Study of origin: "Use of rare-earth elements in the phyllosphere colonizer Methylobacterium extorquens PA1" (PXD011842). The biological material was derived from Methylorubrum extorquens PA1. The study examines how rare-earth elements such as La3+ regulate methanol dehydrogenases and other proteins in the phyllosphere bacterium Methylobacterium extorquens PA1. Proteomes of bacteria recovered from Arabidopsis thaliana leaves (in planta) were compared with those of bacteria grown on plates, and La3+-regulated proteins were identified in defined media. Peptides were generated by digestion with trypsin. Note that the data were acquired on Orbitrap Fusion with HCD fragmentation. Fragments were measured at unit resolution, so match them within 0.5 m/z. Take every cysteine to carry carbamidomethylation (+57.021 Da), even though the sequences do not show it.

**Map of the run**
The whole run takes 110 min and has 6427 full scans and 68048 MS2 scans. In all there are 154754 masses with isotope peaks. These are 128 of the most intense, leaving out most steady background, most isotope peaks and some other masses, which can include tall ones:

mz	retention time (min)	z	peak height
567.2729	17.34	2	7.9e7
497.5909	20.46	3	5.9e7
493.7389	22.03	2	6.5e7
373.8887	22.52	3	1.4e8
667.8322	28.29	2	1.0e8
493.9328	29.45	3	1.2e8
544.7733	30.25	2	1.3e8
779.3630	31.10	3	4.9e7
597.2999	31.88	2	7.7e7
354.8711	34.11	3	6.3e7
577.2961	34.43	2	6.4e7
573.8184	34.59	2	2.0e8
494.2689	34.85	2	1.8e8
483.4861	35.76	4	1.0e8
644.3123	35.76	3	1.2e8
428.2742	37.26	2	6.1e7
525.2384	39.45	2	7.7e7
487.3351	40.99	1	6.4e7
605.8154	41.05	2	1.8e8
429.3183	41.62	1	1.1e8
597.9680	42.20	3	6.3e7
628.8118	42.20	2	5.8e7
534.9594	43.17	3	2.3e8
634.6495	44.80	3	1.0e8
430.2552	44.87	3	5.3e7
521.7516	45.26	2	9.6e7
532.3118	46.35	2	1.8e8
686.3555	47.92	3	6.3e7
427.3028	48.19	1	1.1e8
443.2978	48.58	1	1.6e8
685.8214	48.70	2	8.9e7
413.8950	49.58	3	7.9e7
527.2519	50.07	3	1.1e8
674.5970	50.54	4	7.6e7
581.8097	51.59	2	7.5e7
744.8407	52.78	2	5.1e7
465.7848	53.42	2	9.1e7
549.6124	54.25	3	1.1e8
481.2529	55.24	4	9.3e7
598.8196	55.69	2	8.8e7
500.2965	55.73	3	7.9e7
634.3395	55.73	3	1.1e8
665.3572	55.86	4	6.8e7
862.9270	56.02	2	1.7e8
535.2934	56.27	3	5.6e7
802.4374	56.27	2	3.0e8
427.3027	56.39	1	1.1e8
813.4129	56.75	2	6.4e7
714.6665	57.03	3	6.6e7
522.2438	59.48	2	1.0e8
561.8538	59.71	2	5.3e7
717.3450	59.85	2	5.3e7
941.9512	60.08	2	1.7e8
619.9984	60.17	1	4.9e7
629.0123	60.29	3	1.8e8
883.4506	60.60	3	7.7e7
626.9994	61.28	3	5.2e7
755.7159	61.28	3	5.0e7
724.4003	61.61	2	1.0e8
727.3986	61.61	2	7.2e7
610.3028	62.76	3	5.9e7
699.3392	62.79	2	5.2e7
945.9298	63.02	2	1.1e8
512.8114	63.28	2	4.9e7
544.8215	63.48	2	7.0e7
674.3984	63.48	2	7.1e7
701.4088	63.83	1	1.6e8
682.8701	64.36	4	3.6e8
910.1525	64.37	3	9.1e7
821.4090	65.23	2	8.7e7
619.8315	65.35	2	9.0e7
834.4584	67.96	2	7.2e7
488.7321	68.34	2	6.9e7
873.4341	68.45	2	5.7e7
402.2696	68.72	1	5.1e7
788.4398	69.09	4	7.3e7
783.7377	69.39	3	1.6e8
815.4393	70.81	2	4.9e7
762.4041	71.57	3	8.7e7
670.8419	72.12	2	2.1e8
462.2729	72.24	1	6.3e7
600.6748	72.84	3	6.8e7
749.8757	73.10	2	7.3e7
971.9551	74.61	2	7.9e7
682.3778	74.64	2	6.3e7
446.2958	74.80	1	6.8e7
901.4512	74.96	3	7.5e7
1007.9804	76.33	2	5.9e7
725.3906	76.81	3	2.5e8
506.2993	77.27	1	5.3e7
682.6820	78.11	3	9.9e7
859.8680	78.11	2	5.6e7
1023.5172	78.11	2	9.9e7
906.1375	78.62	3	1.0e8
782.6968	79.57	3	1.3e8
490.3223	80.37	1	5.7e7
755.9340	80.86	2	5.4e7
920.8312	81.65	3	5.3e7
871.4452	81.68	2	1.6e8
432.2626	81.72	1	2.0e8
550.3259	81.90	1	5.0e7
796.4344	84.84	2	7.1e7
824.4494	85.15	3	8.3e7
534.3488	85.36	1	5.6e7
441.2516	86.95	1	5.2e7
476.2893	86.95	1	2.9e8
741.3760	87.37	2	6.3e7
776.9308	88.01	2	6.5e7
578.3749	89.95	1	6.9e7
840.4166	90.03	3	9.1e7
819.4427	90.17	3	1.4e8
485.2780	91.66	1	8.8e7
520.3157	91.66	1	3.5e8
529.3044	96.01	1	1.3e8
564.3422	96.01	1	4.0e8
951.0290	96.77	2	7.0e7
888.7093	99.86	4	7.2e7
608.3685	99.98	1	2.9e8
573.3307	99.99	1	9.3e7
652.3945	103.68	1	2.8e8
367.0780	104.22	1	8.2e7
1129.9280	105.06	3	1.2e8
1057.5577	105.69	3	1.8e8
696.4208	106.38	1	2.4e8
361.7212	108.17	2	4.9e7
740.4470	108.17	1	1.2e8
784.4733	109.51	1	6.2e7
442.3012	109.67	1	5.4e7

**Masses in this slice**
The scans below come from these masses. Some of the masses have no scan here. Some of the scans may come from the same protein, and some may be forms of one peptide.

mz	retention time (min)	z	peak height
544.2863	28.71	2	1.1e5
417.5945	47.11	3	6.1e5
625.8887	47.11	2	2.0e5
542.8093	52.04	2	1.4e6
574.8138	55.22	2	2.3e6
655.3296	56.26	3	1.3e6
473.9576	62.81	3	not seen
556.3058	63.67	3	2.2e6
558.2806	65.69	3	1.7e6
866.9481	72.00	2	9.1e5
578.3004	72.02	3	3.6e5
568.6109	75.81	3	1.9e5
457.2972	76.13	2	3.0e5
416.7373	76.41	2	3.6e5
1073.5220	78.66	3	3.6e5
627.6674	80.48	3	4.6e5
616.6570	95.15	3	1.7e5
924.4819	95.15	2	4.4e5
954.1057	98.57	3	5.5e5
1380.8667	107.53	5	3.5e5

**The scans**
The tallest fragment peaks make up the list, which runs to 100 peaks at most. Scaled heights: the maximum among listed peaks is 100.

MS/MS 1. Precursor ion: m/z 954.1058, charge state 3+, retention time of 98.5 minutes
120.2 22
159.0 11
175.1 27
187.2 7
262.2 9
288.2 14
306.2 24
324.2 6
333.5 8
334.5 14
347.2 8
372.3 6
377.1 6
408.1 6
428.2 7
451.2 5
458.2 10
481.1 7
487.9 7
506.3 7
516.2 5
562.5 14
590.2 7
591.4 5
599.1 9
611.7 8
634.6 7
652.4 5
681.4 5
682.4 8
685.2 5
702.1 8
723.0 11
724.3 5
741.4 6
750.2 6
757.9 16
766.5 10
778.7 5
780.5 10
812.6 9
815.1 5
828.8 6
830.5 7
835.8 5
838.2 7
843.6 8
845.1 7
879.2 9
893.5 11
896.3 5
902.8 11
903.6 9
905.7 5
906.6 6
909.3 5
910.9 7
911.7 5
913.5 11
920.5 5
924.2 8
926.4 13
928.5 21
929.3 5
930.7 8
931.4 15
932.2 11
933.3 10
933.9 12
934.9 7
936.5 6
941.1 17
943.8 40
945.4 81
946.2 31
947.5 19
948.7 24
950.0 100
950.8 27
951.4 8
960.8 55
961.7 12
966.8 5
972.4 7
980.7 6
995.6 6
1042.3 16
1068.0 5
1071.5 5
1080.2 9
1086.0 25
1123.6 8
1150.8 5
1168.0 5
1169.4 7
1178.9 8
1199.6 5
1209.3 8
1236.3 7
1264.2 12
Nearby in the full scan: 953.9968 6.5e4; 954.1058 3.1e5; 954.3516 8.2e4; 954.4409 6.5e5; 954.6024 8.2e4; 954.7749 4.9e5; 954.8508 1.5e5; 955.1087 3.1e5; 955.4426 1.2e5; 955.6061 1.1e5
Matches:
#1 FWGDNASYPYQSHDLWFLTEDIR (99%)
Source protein: Bicarbonate-binding protein (BK022_01330, A0A1S1PAA2, Methylorubrum extorquens)
Explained peaks: 159.0 is immonium W, 175.1 is y1, 288.2 is y2, 306.2 is a2, 506.3 is b4, 723.0 is y11++, 766.5 is y12++, 830.5 is y13++, 893.5 is y7, 960.8 is y15++, 1042.3 is y16++, 1264.2 is y21++

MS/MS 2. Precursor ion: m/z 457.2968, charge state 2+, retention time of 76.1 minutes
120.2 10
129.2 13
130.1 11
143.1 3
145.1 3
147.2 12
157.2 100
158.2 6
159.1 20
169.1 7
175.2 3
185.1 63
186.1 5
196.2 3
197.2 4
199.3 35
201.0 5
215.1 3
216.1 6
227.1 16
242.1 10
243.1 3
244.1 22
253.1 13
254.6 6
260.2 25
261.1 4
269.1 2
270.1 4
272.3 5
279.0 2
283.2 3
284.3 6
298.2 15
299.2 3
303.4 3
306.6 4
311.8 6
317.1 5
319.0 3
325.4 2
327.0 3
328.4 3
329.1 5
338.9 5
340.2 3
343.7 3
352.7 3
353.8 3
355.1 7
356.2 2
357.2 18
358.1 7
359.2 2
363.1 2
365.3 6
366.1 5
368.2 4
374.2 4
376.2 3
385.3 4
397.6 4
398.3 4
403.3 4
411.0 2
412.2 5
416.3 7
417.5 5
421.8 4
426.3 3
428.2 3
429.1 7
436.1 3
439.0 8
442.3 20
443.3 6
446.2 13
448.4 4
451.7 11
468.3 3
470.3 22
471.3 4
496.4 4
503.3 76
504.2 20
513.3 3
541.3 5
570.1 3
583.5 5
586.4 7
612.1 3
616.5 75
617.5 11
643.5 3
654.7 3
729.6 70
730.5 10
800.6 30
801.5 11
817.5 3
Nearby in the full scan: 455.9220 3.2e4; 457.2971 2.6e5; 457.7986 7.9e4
Matches:
#1 LAIIGWIK (99%)
Source protein: Helix-turn-helix transcriptional regulator (BK022_13645, A0A1S1P4R0, Methylorubrum extorquens)
Explained peaks: 129.2 is y1-H2O, 147.2 is y1, 157.2 is a2, 159.1 is immonium W, 185.1 is b2, 242.1 is y2-H2O, 260.2 is y2, 298.2 is b3, 446.2 is y3, 468.3 is b5, 503.3 is y4, 504.2 is y4 M+1, 616.5 is y5, 617.5 is y5 M+1, 729.6 is y6, 730.5 is y6 M+1, 800.6 is y7, 801.5 is y7 M+1

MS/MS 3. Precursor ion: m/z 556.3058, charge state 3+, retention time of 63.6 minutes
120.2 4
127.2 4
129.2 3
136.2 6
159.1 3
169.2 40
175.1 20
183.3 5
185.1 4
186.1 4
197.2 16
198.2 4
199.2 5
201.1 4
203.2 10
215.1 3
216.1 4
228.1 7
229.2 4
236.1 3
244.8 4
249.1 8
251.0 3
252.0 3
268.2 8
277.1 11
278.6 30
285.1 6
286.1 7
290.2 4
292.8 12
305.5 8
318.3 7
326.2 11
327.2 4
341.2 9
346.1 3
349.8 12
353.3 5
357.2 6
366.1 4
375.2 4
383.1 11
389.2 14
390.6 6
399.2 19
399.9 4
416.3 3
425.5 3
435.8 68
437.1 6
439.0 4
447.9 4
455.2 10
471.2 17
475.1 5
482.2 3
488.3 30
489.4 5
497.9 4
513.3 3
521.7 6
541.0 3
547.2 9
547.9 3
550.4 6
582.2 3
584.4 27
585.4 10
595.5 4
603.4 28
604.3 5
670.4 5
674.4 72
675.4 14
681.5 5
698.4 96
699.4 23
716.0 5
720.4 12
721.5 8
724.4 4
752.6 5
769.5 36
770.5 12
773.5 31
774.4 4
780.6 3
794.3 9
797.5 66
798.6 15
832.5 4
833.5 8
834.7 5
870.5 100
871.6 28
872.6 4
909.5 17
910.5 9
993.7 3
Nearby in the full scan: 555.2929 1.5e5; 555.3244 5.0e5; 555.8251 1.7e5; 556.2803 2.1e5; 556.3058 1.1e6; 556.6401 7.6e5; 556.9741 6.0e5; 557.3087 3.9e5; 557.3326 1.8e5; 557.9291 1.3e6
Matches:
#1 RQWINVPVADVVDR (99%)
Source protein: Bicarbonate-binding protein (BK022_01330, A0A1S1PAA2, Methylorubrum extorquens)
Explained peaks: 129.2 is a1, 159.1 is immonium W, 175.1 is y1, 268.2 is b2-NH3, 285.1 is b2, 290.2 is y2, 292.8 is b4++, 349.8 is b5++, 389.2 is y3, 399.2 is b6++, 435.8 is y8++, 447.9 is b7++, 471.2 is b3, 488.3 is y4, 489.4 is y4 M+1, 584.4 is b4, 585.4 is b4 M+1, 603.4 is y5, 604.3 is y5 M+1, 674.4 is y6, 675.4 is y6 M+1, 698.4 is b5, 699.4 is b5 M+1, 769.5 is a6, 773.5 is y7, 774.4 is y7 M+1, 797.5 is b6, 798.6 is b6 M+1, 870.5 is y8, 871.6 is y8 M+1, 993.7 is b8

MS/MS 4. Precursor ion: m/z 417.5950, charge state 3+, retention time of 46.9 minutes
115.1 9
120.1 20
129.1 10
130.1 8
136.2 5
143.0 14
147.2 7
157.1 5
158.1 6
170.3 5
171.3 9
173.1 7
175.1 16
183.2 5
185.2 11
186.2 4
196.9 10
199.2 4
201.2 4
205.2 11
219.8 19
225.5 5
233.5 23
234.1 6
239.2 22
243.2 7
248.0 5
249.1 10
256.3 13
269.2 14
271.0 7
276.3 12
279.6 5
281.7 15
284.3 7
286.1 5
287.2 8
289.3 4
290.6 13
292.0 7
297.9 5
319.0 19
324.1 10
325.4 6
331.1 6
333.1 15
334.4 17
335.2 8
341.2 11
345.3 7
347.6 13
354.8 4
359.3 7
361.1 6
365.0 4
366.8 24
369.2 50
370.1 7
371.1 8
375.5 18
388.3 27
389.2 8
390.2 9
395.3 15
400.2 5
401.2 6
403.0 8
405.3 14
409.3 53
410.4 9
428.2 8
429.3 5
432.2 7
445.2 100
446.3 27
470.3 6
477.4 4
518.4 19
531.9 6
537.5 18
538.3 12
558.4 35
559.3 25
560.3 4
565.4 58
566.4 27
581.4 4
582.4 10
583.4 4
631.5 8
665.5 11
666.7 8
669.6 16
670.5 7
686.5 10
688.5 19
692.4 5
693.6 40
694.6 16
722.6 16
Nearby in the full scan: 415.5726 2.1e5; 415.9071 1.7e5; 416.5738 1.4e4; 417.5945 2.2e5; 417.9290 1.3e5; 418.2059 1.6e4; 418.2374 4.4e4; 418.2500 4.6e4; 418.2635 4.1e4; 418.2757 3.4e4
Matches:
#1 VRLPVQLGGGVR (99%)
Source protein: 1-(5-phosphoribosyl)-5-[(5-phosphoribosylamino)methylideneamino] imidazole-4-carboxamide isomerase (hisA, A0A1S1P8S8, Methylorubrum extorquens)
Explained peaks: 158.1 is y1-NH3, 175.1 is y1, 185.2 is b3++, 239.2 is b2-NH3, 256.3 is b2 or y2-H2O, 331.1 is y3, 369.2 is b3, 370.1 is b3 M+1, 388.3 is y4, 389.2 is y4 M+1, 428.2 is y5-NH3, 445.2 is y5, 446.3 is y5 M+1, 558.4 is y6, 565.4 is b5, 566.4 is b5 M+1, 693.6 is b6, 694.6 is b6 M+1

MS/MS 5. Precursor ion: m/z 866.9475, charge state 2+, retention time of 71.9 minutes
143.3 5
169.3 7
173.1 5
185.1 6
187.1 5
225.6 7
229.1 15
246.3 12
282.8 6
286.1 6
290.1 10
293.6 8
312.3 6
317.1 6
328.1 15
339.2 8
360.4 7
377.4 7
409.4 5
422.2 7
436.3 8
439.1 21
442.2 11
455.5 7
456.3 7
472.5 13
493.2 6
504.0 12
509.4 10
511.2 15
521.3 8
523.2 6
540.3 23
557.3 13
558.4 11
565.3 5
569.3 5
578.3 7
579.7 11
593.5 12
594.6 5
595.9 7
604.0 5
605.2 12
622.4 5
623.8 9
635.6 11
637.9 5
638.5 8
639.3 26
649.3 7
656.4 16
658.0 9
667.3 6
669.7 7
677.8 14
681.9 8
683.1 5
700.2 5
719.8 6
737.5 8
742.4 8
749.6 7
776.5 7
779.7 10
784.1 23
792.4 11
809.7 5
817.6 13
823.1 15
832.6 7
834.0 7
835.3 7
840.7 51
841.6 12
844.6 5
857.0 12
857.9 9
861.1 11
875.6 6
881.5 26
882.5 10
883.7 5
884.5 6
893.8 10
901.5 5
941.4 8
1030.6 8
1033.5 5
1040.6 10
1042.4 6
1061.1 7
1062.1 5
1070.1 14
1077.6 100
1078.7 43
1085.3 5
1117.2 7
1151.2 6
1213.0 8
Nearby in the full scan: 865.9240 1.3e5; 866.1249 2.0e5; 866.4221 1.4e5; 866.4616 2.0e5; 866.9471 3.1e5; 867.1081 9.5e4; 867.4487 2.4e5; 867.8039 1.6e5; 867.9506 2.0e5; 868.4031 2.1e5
Matches:
#1 VTQNNVPVPMYIMAR (98%)
Source protein: Bicarbonate-binding protein (BK022_01330, A0A1S1PAA2, Methylorubrum extorquens)
Explained peaks: 173.1 is a2, 246.3 is y2, 312.3 is b3-NH3, 377.4 is y3, 540.3 is b5-NH3, 557.3 is b5, 638.5 is b6-H2O, 639.3 is b6-NH3, 656.4 is b6, 817.6 is y14++, 881.5 is y7, 882.5 is y7 M+1, 1077.6 is y9, 1078.7 is y9 M+1

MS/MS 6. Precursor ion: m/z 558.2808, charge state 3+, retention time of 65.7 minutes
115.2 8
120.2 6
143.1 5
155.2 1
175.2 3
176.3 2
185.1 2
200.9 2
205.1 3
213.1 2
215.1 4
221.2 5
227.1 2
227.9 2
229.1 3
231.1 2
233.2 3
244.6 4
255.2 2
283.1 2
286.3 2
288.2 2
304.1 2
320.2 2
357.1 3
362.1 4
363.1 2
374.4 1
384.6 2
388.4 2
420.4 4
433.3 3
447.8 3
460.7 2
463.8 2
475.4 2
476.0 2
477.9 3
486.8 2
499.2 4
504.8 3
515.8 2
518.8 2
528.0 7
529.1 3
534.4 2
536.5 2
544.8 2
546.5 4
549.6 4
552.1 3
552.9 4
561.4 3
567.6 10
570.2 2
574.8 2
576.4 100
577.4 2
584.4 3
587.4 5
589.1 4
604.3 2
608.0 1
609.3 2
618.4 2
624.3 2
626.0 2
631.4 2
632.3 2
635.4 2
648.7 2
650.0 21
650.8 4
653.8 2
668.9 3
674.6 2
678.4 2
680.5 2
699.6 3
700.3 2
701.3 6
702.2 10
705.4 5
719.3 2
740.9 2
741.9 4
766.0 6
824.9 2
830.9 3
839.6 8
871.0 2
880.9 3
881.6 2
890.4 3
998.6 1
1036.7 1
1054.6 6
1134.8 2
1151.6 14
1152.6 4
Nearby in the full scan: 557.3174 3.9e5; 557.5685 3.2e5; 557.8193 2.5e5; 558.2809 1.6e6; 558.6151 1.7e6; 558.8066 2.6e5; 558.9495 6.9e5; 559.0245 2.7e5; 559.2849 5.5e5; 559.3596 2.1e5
Matches:
#1 AAMTFPGGTHDLWIR (99%)
Source protein: Bicarbonate-binding protein (BK022_01330, A0A1S1PAA2, Methylorubrum extorquens)
Explained peaks: 115.2 is a2, 120.2 is immonium F, 143.1 is b2, 175.2 is y1, 288.2 is y2, 528.0 is y9++, 567.6 is y10-H2O++, 576.4 is y10++, 587.4 is y4, 650.0 is y11++, 700.3 is y12++, 702.2 is y5, 766.0 is y13++, 839.6 is y6, 1054.6 is y9, 1151.6 is y10, 1152.6 is y10 M+1

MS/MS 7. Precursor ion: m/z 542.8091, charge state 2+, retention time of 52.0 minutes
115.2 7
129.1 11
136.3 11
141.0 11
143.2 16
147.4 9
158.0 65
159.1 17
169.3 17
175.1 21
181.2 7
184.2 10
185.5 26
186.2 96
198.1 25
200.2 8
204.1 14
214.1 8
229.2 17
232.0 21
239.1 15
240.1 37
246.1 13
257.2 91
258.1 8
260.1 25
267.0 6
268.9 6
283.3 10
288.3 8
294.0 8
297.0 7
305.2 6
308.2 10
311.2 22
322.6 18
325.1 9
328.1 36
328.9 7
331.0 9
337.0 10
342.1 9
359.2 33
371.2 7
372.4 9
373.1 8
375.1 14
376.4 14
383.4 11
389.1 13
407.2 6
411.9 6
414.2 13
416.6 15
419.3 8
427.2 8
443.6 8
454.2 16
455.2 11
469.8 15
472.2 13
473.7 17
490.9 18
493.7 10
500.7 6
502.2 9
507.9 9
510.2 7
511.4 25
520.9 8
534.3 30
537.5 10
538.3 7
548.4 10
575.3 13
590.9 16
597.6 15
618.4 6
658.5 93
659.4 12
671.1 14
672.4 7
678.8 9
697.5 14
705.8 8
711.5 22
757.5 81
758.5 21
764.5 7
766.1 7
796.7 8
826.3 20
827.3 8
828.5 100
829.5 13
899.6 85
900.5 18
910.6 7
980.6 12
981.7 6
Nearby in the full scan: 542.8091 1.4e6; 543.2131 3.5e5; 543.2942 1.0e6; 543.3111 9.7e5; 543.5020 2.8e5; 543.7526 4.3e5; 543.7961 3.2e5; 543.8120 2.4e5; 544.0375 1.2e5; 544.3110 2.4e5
Matches:
#1 NAAAVDAILAR (99%)
Source protein: 1-(5-phosphoribosyl)-5-[(5-phosphoribosylamino)methylideneamino] imidazole-4-carboxamide isomerase (hisA, A0A1S1P8S8, Methylorubrum extorquens)
Explained peaks: 158.0 is a2, 175.1 is y1, 186.2 is b2, 229.2 is a3 or y2-NH3, 239.1 is b3-H2O, 240.1 is b3-NH3, 246.1 is y2, 257.2 is b3, 311.2 is b4-NH3, 328.1 is b4, 359.2 is y3, 427.2 is b5, 658.5 is y6, 659.4 is y6 M+1, 757.5 is y7, 758.5 is y7 M+1, 828.5 is y8, 829.5 is y8 M+1, 899.6 is y9, 900.5 is y9 M+1, 910.6 is b10

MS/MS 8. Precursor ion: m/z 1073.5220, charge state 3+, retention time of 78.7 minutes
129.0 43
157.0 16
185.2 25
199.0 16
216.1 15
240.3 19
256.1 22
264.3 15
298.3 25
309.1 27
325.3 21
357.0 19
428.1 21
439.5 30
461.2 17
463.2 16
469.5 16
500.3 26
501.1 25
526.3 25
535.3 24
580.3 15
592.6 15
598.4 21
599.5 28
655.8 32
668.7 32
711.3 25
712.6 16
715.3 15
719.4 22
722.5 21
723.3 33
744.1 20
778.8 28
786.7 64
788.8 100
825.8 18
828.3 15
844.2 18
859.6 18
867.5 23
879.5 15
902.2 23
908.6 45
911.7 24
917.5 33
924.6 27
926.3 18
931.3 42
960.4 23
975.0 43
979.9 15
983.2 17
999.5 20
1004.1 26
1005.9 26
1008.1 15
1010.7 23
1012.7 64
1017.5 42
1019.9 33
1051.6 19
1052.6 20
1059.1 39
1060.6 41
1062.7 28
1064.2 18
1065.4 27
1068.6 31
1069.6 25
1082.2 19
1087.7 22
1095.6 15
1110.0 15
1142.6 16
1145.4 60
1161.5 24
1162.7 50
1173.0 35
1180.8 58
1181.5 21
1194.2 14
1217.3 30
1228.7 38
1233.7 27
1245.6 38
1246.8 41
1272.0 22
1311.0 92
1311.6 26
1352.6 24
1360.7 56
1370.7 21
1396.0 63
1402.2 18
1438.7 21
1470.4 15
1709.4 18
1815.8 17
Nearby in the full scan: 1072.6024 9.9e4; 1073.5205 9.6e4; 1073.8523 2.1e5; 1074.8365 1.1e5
Matches:
#1 ALLMAVMEAQQWCDKPENRDEMAAIVAK (99%)
Source protein: Bicarbonate-binding protein (BK022_01330, A0A1S1PAA2, Methylorubrum extorquens)
Explained peaks: 129.0 is y1-H2O, 185.2 is b2, 298.3 is b3, 500.3 is b5, 599.5 is b6, 722.5 is y13++, 786.7 is y14++, 844.2 is y15++, 859.6 is b8, 879.5 is b15-H2O++, 1008.1 is y17-H2O++, 1017.5 is y17++, 1145.4 is y19++, 1180.8 is y20++, 1194.2 is b20++, 1217.3 is y11, 1311.0 is y22++, 1396.0 is y24++

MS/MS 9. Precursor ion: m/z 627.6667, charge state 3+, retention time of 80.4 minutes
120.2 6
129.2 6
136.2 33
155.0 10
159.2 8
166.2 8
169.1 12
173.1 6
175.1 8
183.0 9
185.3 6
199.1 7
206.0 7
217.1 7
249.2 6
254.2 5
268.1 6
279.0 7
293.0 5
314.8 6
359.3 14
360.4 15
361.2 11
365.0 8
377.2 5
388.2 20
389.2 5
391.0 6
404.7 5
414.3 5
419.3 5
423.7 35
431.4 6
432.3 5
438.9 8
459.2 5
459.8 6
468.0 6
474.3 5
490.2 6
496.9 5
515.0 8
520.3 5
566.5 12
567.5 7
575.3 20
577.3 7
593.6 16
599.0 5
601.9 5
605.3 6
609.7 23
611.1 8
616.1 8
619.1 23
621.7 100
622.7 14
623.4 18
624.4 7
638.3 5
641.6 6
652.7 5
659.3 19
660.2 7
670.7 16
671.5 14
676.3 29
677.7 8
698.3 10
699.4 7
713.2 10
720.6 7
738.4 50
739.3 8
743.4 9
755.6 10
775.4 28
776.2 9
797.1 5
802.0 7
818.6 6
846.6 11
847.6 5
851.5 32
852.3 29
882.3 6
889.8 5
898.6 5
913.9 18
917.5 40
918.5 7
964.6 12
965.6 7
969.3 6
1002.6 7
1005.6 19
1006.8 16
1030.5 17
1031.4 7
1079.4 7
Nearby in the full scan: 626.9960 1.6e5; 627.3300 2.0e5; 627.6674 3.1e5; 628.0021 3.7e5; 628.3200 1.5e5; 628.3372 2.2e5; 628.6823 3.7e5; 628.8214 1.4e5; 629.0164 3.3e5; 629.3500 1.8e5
Matches:
#1 RFEDAGVAAIIYTDIAR (99%)
Source protein: 1-(5-phosphoribosyl)-5-[(5-phosphoribosylamino)methylideneamino] imidazole-4-carboxamide isomerase (hisA, A0A1S1P8S8, Methylorubrum extorquens)
Explained peaks: 120.2 is immonium F, 136.2 is immonium Y, 175.1 is y1, 359.3 is y3, 388.2 is b7++, 423.7 is b8++, 459.2 is b9++, 474.3 is y4, 575.3 is y5, 621.7 is parent-H2O+++, 659.3 is b6-NH3, 660.2 is b6-NH3 M+1, 676.3 is b6, 738.4 is y6, 739.3 is y6 M+1, 775.4 is b7, 776.2 is b7 M+1, 818.6 is b15++, 851.5 is y7, 917.5 is b9, 918.5 is b9 M+1, 964.6 is y8, 965.6 is y8 M+1, 1030.5 is b10, 1031.4 is b10 M+1

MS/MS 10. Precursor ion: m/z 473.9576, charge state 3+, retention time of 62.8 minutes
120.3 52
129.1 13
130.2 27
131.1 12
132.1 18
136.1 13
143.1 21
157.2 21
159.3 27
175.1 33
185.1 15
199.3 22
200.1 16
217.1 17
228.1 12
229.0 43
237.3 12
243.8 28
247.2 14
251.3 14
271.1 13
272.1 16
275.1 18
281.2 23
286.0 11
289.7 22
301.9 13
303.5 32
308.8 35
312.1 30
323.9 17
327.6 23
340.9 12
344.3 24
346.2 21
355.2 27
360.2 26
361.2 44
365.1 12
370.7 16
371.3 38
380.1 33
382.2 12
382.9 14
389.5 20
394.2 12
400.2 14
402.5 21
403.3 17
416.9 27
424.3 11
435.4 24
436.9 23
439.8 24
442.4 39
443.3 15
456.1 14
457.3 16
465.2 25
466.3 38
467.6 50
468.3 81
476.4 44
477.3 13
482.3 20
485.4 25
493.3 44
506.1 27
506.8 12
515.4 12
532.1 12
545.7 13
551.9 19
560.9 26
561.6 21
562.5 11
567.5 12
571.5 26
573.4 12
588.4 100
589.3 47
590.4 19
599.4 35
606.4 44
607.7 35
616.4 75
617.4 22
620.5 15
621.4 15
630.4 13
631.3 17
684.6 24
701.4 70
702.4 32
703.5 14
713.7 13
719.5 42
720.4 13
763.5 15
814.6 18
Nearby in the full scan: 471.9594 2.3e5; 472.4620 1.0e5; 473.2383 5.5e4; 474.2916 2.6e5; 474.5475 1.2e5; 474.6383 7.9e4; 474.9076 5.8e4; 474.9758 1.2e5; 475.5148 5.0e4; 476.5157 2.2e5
Matches:
#1 KNHLLLLNLWR (99%)
Source protein: Glycosyltransferase family 4 protein (KEC54_25900, A0AAX3WGJ3, Methylorubrum extorquens)
Explained peaks: 157.2 is y1-H2O, 175.1 is y1, 361.2 is y2, 416.9 is b7++, 457.3 is y3-NH3, 468.3 is parent-H2O+++, 493.3 is b4, 588.4 is y4, 589.3 is y4 M+1, 606.4 is b5, 701.4 is y5, 702.4 is y5 M+1, 719.5 is b6, 720.4 is b6 M+1, 814.6 is y6

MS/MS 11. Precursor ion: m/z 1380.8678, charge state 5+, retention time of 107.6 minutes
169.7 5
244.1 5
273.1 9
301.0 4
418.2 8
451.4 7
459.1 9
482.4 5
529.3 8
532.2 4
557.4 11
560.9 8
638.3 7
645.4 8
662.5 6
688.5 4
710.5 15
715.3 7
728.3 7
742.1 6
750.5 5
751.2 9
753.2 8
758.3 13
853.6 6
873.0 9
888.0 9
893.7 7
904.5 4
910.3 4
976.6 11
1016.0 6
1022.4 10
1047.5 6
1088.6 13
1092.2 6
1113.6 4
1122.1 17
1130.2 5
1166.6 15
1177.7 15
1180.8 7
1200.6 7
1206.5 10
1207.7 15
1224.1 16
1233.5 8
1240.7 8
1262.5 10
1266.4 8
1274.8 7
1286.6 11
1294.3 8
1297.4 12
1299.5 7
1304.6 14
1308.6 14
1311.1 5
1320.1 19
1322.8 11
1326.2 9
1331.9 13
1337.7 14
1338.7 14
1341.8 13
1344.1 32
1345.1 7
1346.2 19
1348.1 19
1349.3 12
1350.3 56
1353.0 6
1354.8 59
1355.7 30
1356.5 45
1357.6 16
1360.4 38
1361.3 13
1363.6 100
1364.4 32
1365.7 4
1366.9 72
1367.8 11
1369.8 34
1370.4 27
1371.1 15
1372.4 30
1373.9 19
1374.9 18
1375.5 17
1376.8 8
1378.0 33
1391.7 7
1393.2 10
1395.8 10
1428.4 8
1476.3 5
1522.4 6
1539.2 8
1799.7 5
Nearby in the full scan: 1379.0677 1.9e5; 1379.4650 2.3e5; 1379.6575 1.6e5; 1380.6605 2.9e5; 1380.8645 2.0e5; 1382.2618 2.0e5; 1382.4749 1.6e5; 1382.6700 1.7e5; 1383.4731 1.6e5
Matches: not identified

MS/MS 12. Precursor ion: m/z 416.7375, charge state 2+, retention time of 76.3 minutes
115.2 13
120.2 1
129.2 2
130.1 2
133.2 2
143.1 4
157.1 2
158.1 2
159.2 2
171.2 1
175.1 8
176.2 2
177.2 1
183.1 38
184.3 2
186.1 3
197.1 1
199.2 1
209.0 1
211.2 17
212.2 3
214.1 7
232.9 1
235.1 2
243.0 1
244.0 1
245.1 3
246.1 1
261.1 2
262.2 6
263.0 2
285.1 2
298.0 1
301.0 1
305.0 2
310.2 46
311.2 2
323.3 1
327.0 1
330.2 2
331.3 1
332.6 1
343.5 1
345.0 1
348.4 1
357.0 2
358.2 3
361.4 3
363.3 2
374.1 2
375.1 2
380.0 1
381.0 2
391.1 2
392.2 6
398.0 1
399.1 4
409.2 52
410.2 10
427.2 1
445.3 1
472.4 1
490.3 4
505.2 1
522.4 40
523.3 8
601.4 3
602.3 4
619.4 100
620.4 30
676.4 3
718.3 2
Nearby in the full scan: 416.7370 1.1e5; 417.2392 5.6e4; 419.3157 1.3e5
Matches:
#1 NVSPLFR (60%)
#2 NVPSLFR (5%)
#3 something unlisted (35%)
Source protein: Activator of Hsp90 ATPase homologue 1/2-like C-terminal domain-containing protein (TK0001_5577, A0A2N9AXV7, Methylorubrum extorquens), if the peptide is right
Explained peaks, assuming the first: 175.1 is y1, 186.1 is a2, 214.1 is b2, 310.2 is y5++, 601.4 is y5-H2O, 602.3 is y5-NH3, 619.4 is y5, 620.4 is y5 M+1

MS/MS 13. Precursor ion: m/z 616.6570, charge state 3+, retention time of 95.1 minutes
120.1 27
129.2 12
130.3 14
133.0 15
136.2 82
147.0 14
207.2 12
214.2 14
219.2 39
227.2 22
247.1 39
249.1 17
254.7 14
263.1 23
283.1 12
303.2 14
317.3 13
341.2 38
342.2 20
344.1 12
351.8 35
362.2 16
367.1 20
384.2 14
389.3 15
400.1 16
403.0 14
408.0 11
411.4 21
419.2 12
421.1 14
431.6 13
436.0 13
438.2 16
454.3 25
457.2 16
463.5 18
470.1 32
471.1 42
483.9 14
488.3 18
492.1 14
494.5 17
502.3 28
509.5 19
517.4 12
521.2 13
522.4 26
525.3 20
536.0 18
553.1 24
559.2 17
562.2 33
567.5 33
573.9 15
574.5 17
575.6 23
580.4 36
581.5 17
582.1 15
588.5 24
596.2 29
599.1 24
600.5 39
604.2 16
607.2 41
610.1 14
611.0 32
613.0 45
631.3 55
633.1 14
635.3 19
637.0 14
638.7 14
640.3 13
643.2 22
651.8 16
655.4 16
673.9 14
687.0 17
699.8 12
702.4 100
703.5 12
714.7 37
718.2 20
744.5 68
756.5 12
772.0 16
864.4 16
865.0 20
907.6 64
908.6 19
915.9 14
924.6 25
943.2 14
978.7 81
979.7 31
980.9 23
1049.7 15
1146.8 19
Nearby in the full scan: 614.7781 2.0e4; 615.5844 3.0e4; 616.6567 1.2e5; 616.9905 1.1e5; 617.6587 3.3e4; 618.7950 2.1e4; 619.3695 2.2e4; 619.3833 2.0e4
Matches:
#1 VFDPENPAAYLNSLGIK (99%)
Source protein: Bicarbonate-binding protein (BK022_01330, A0A1S1PAA2, Methylorubrum extorquens)
Explained peaks: 120.1 is immonium F, 129.2 is y1-H2O, 136.2 is immonium Y, 147.0 is y1, 219.2 is a2, 247.1 is b2, 317.3 is y3, 362.2 is b3, 436.0 is b8++, 454.3 is y8++, 471.1 is b9++, 517.4 is y5, 525.3 is y10++, 553.1 is b10++, 573.9 is y11++, 600.5 is b11-H2O++, 611.0 is parent-H2O+++, 631.3 is y6 or y12++, 702.4 is b6, 703.5 is b6 M+1, 744.5 is y7, 907.6 is y8, 908.6 is y8 M+1, 978.7 is y9, 979.7 is y9 M+1, 1049.7 is y10, 1146.8 is y11

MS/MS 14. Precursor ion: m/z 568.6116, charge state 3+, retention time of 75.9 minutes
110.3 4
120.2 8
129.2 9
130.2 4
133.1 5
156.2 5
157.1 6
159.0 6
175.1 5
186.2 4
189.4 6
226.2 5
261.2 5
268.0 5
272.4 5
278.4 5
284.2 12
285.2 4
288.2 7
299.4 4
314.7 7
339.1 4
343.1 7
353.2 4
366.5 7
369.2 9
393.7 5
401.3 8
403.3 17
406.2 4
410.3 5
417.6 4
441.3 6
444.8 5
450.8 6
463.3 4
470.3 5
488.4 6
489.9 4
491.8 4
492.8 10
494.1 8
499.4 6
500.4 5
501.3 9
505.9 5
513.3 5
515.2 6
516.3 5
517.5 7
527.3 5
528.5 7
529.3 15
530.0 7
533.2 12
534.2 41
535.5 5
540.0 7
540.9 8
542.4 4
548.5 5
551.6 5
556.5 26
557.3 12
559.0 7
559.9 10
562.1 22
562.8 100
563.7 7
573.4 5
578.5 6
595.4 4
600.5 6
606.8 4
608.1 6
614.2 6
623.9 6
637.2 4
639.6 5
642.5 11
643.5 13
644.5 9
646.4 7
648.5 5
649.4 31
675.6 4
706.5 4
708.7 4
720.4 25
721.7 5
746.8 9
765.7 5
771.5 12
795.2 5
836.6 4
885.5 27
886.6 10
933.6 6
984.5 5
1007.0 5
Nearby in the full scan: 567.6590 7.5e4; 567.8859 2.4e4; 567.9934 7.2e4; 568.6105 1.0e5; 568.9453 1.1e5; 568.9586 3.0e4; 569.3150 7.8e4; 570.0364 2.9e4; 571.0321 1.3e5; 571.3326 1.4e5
Matches:
#1 RGWEIENVADMLDR (99%)
Source protein: Glycosyltransferase family 4 protein (KEC54_25900, A0AAX3WGJ3, Methylorubrum extorquens)
Explained peaks: 129.2 is a1, 175.1 is y1, 186.2 is a2, 401.3 is y7-H2O++, 403.3 is y3, 492.8 is b8++, 501.3 is a4, 529.3 is b4, 534.2 is y4, 562.8 is parent-H2O+++, 642.5 is b5, 649.4 is y5, 720.4 is y6, 771.5 is b6, 885.5 is b7, 886.6 is b7 M+1, 933.6 is y8, 984.5 is b8

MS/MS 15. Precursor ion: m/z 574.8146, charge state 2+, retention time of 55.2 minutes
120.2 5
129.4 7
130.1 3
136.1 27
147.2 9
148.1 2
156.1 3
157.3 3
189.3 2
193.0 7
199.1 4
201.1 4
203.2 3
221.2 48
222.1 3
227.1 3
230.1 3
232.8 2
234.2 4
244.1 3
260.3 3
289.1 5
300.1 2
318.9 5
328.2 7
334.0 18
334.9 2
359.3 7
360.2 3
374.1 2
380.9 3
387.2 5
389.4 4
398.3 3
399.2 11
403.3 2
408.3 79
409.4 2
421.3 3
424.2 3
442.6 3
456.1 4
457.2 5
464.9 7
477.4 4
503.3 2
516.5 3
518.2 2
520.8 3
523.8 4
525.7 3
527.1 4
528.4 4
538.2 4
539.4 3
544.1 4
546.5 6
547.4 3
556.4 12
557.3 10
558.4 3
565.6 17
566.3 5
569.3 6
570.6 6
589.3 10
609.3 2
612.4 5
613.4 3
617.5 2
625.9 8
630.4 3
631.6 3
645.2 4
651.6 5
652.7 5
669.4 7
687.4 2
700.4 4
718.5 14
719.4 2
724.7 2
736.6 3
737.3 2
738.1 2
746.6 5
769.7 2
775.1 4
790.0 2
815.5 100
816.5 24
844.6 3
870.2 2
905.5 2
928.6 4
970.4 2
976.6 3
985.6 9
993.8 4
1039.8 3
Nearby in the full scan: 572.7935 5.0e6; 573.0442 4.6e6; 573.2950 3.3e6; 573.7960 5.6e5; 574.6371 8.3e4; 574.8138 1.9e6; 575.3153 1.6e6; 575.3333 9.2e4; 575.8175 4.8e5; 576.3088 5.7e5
Matches:
#1 YGLPETEVLK (99%)
Source protein: Bicarbonate-binding protein (BK022_01330, A0A1S1PAA2, Methylorubrum extorquens)
Explained peaks: 147.2 is y1, 203.2 is b2-H2O, 221.2 is b2, 260.3 is y2, 334.0 is b3, 359.3 is y3, 399.2 is y7-H2O++, 403.3 is a4, 408.3 is y7++, 589.3 is y5, 700.4 is y6-H2O, 718.5 is y6, 719.4 is y6 M+1, 815.5 is y7, 816.5 is y7 M+1, 928.6 is y8, 985.6 is y9

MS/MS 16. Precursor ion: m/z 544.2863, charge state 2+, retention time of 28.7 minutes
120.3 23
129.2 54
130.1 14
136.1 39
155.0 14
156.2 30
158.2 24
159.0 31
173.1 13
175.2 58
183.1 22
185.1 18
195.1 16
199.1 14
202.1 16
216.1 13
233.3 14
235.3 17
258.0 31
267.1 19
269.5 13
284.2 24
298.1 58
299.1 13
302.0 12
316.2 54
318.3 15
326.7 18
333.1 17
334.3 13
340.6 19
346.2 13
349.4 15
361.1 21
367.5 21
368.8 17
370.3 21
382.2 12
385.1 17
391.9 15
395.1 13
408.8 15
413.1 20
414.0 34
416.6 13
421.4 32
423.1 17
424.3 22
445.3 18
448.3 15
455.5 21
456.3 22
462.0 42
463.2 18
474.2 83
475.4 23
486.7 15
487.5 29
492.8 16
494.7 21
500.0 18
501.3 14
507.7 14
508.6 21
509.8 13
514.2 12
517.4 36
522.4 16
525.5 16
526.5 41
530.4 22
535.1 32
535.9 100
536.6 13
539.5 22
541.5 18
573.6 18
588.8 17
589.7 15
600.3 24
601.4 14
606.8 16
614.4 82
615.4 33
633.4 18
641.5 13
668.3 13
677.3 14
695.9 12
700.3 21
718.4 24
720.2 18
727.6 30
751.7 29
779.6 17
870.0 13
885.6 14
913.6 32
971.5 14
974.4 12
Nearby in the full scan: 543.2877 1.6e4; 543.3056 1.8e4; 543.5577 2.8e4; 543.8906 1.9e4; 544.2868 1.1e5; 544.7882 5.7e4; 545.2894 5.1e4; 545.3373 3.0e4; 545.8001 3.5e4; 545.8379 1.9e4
Matches:
#1 VNREDLWR (80%)
#2 something unlisted (20%)
Source protein: Bicarbonate-binding protein (BK022_01330, A0A1S1PAA2, Methylorubrum extorquens), if the peptide is right
Explained peaks: 159.0 is immonium W, 175.2 is y1, 361.1 is y2, 370.3 is b3, 456.3 is y3-H2O, 474.2 is y3, 535.1 is parent-H2O++, 614.4 is b5, 615.4 is b5 M+1, 718.4 is y5, 727.6 is b6, 913.6 is b7

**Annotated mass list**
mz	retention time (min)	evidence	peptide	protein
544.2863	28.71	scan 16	VNREDLWR (uncertain)	Bicarbonate-binding protein (A0A1S1PAA2), if the peptide is right
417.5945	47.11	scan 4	VRLPVQLGGGVR	hisA
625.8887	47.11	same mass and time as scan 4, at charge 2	VRLPVQLGGGVR	hisA
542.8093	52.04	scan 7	NAAAVDAILAR	hisA
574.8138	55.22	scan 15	YGLPETEVLK	Bicarbonate-binding protein (A0A1S1PAA2)
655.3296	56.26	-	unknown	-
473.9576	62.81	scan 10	KNHLLLLNLWR	Glycosyltransferase family 4 protein (A0AAX3WGJ3)
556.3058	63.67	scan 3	RQWINVPVADVVDR	Bicarbonate-binding protein (A0A1S1PAA2)
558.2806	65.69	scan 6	AAMTFPGGTHDLWIR	Bicarbonate-binding protein (A0A1S1PAA2)
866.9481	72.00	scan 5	VTQNNVPVPMYIMAR	Bicarbonate-binding protein (A0A1S1PAA2)
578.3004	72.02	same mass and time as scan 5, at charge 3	VTQNNVPVPMYIMAR	Bicarbonate-binding protein (A0A1S1PAA2)
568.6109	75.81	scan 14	RGWEIENVADMLDR	Glycosyltransferase family 4 protein (A0AAX3WGJ3)
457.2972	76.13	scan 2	LAIIGWIK	Helix-turn-helix transcriptional regulator (A0A1S1P4R0)
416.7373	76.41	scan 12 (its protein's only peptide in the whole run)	NVSPLFR (uncertain)	Activator of Hsp90 ATPase homologue 1/2-like C-terminal domain-containing protein (A0A2N9AXV7), if the peptide is right (rests on one peptide)
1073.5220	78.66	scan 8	ALLMAVMEAQQWCDKPENRDEMAAIVAK	Bicarbonate-binding protein (A0A1S1PAA2)
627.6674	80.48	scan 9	RFEDAGVAAIIYTDIAR	hisA
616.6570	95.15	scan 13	VFDPENPAAYLNSLGIK	Bicarbonate-binding protein (A0A1S1PAA2)
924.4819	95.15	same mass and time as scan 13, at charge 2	VFDPENPAAYLNSLGIK	Bicarbonate-binding protein (A0A1S1PAA2)
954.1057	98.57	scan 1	FWGDNASYPYQSHDLWFLTEDIR	Bicarbonate-binding protein (A0A1S1PAA2)
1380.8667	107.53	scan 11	unknown	-

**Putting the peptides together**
- Scans 1, 3, 5, 6, 8, 13 and 15: 7 peptides of Bicarbonate-binding protein (BK022_01330, A0A1S1PAA2, Methylorubrum extorquens). These scans cover residues 72-81, 119-133, 175-189, 275-316, 338-360 and 411-427 of its 430 residues. Scan 16 may belong here too.
- Scans 4, 7 and 9: 3 peptides of 1-(5-phosphoribosyl)-5-[(5-phosphoribosylamino)methylideneamino] imidazole-4-carboxamide isomerase (hisA, A0A1S1P8S8, Methylorubrum extorquens). These scans cover residues 62-84 and 154-170 of its 255 residues.
- Scans 10 and 14: 2 peptides of Glycosyltransferase family 4 protein (KEC54_25900, A0AAX3WGJ3, Methylorubrum extorquens). These scans cover residues 269-279 and 302-315 of its 456 residues.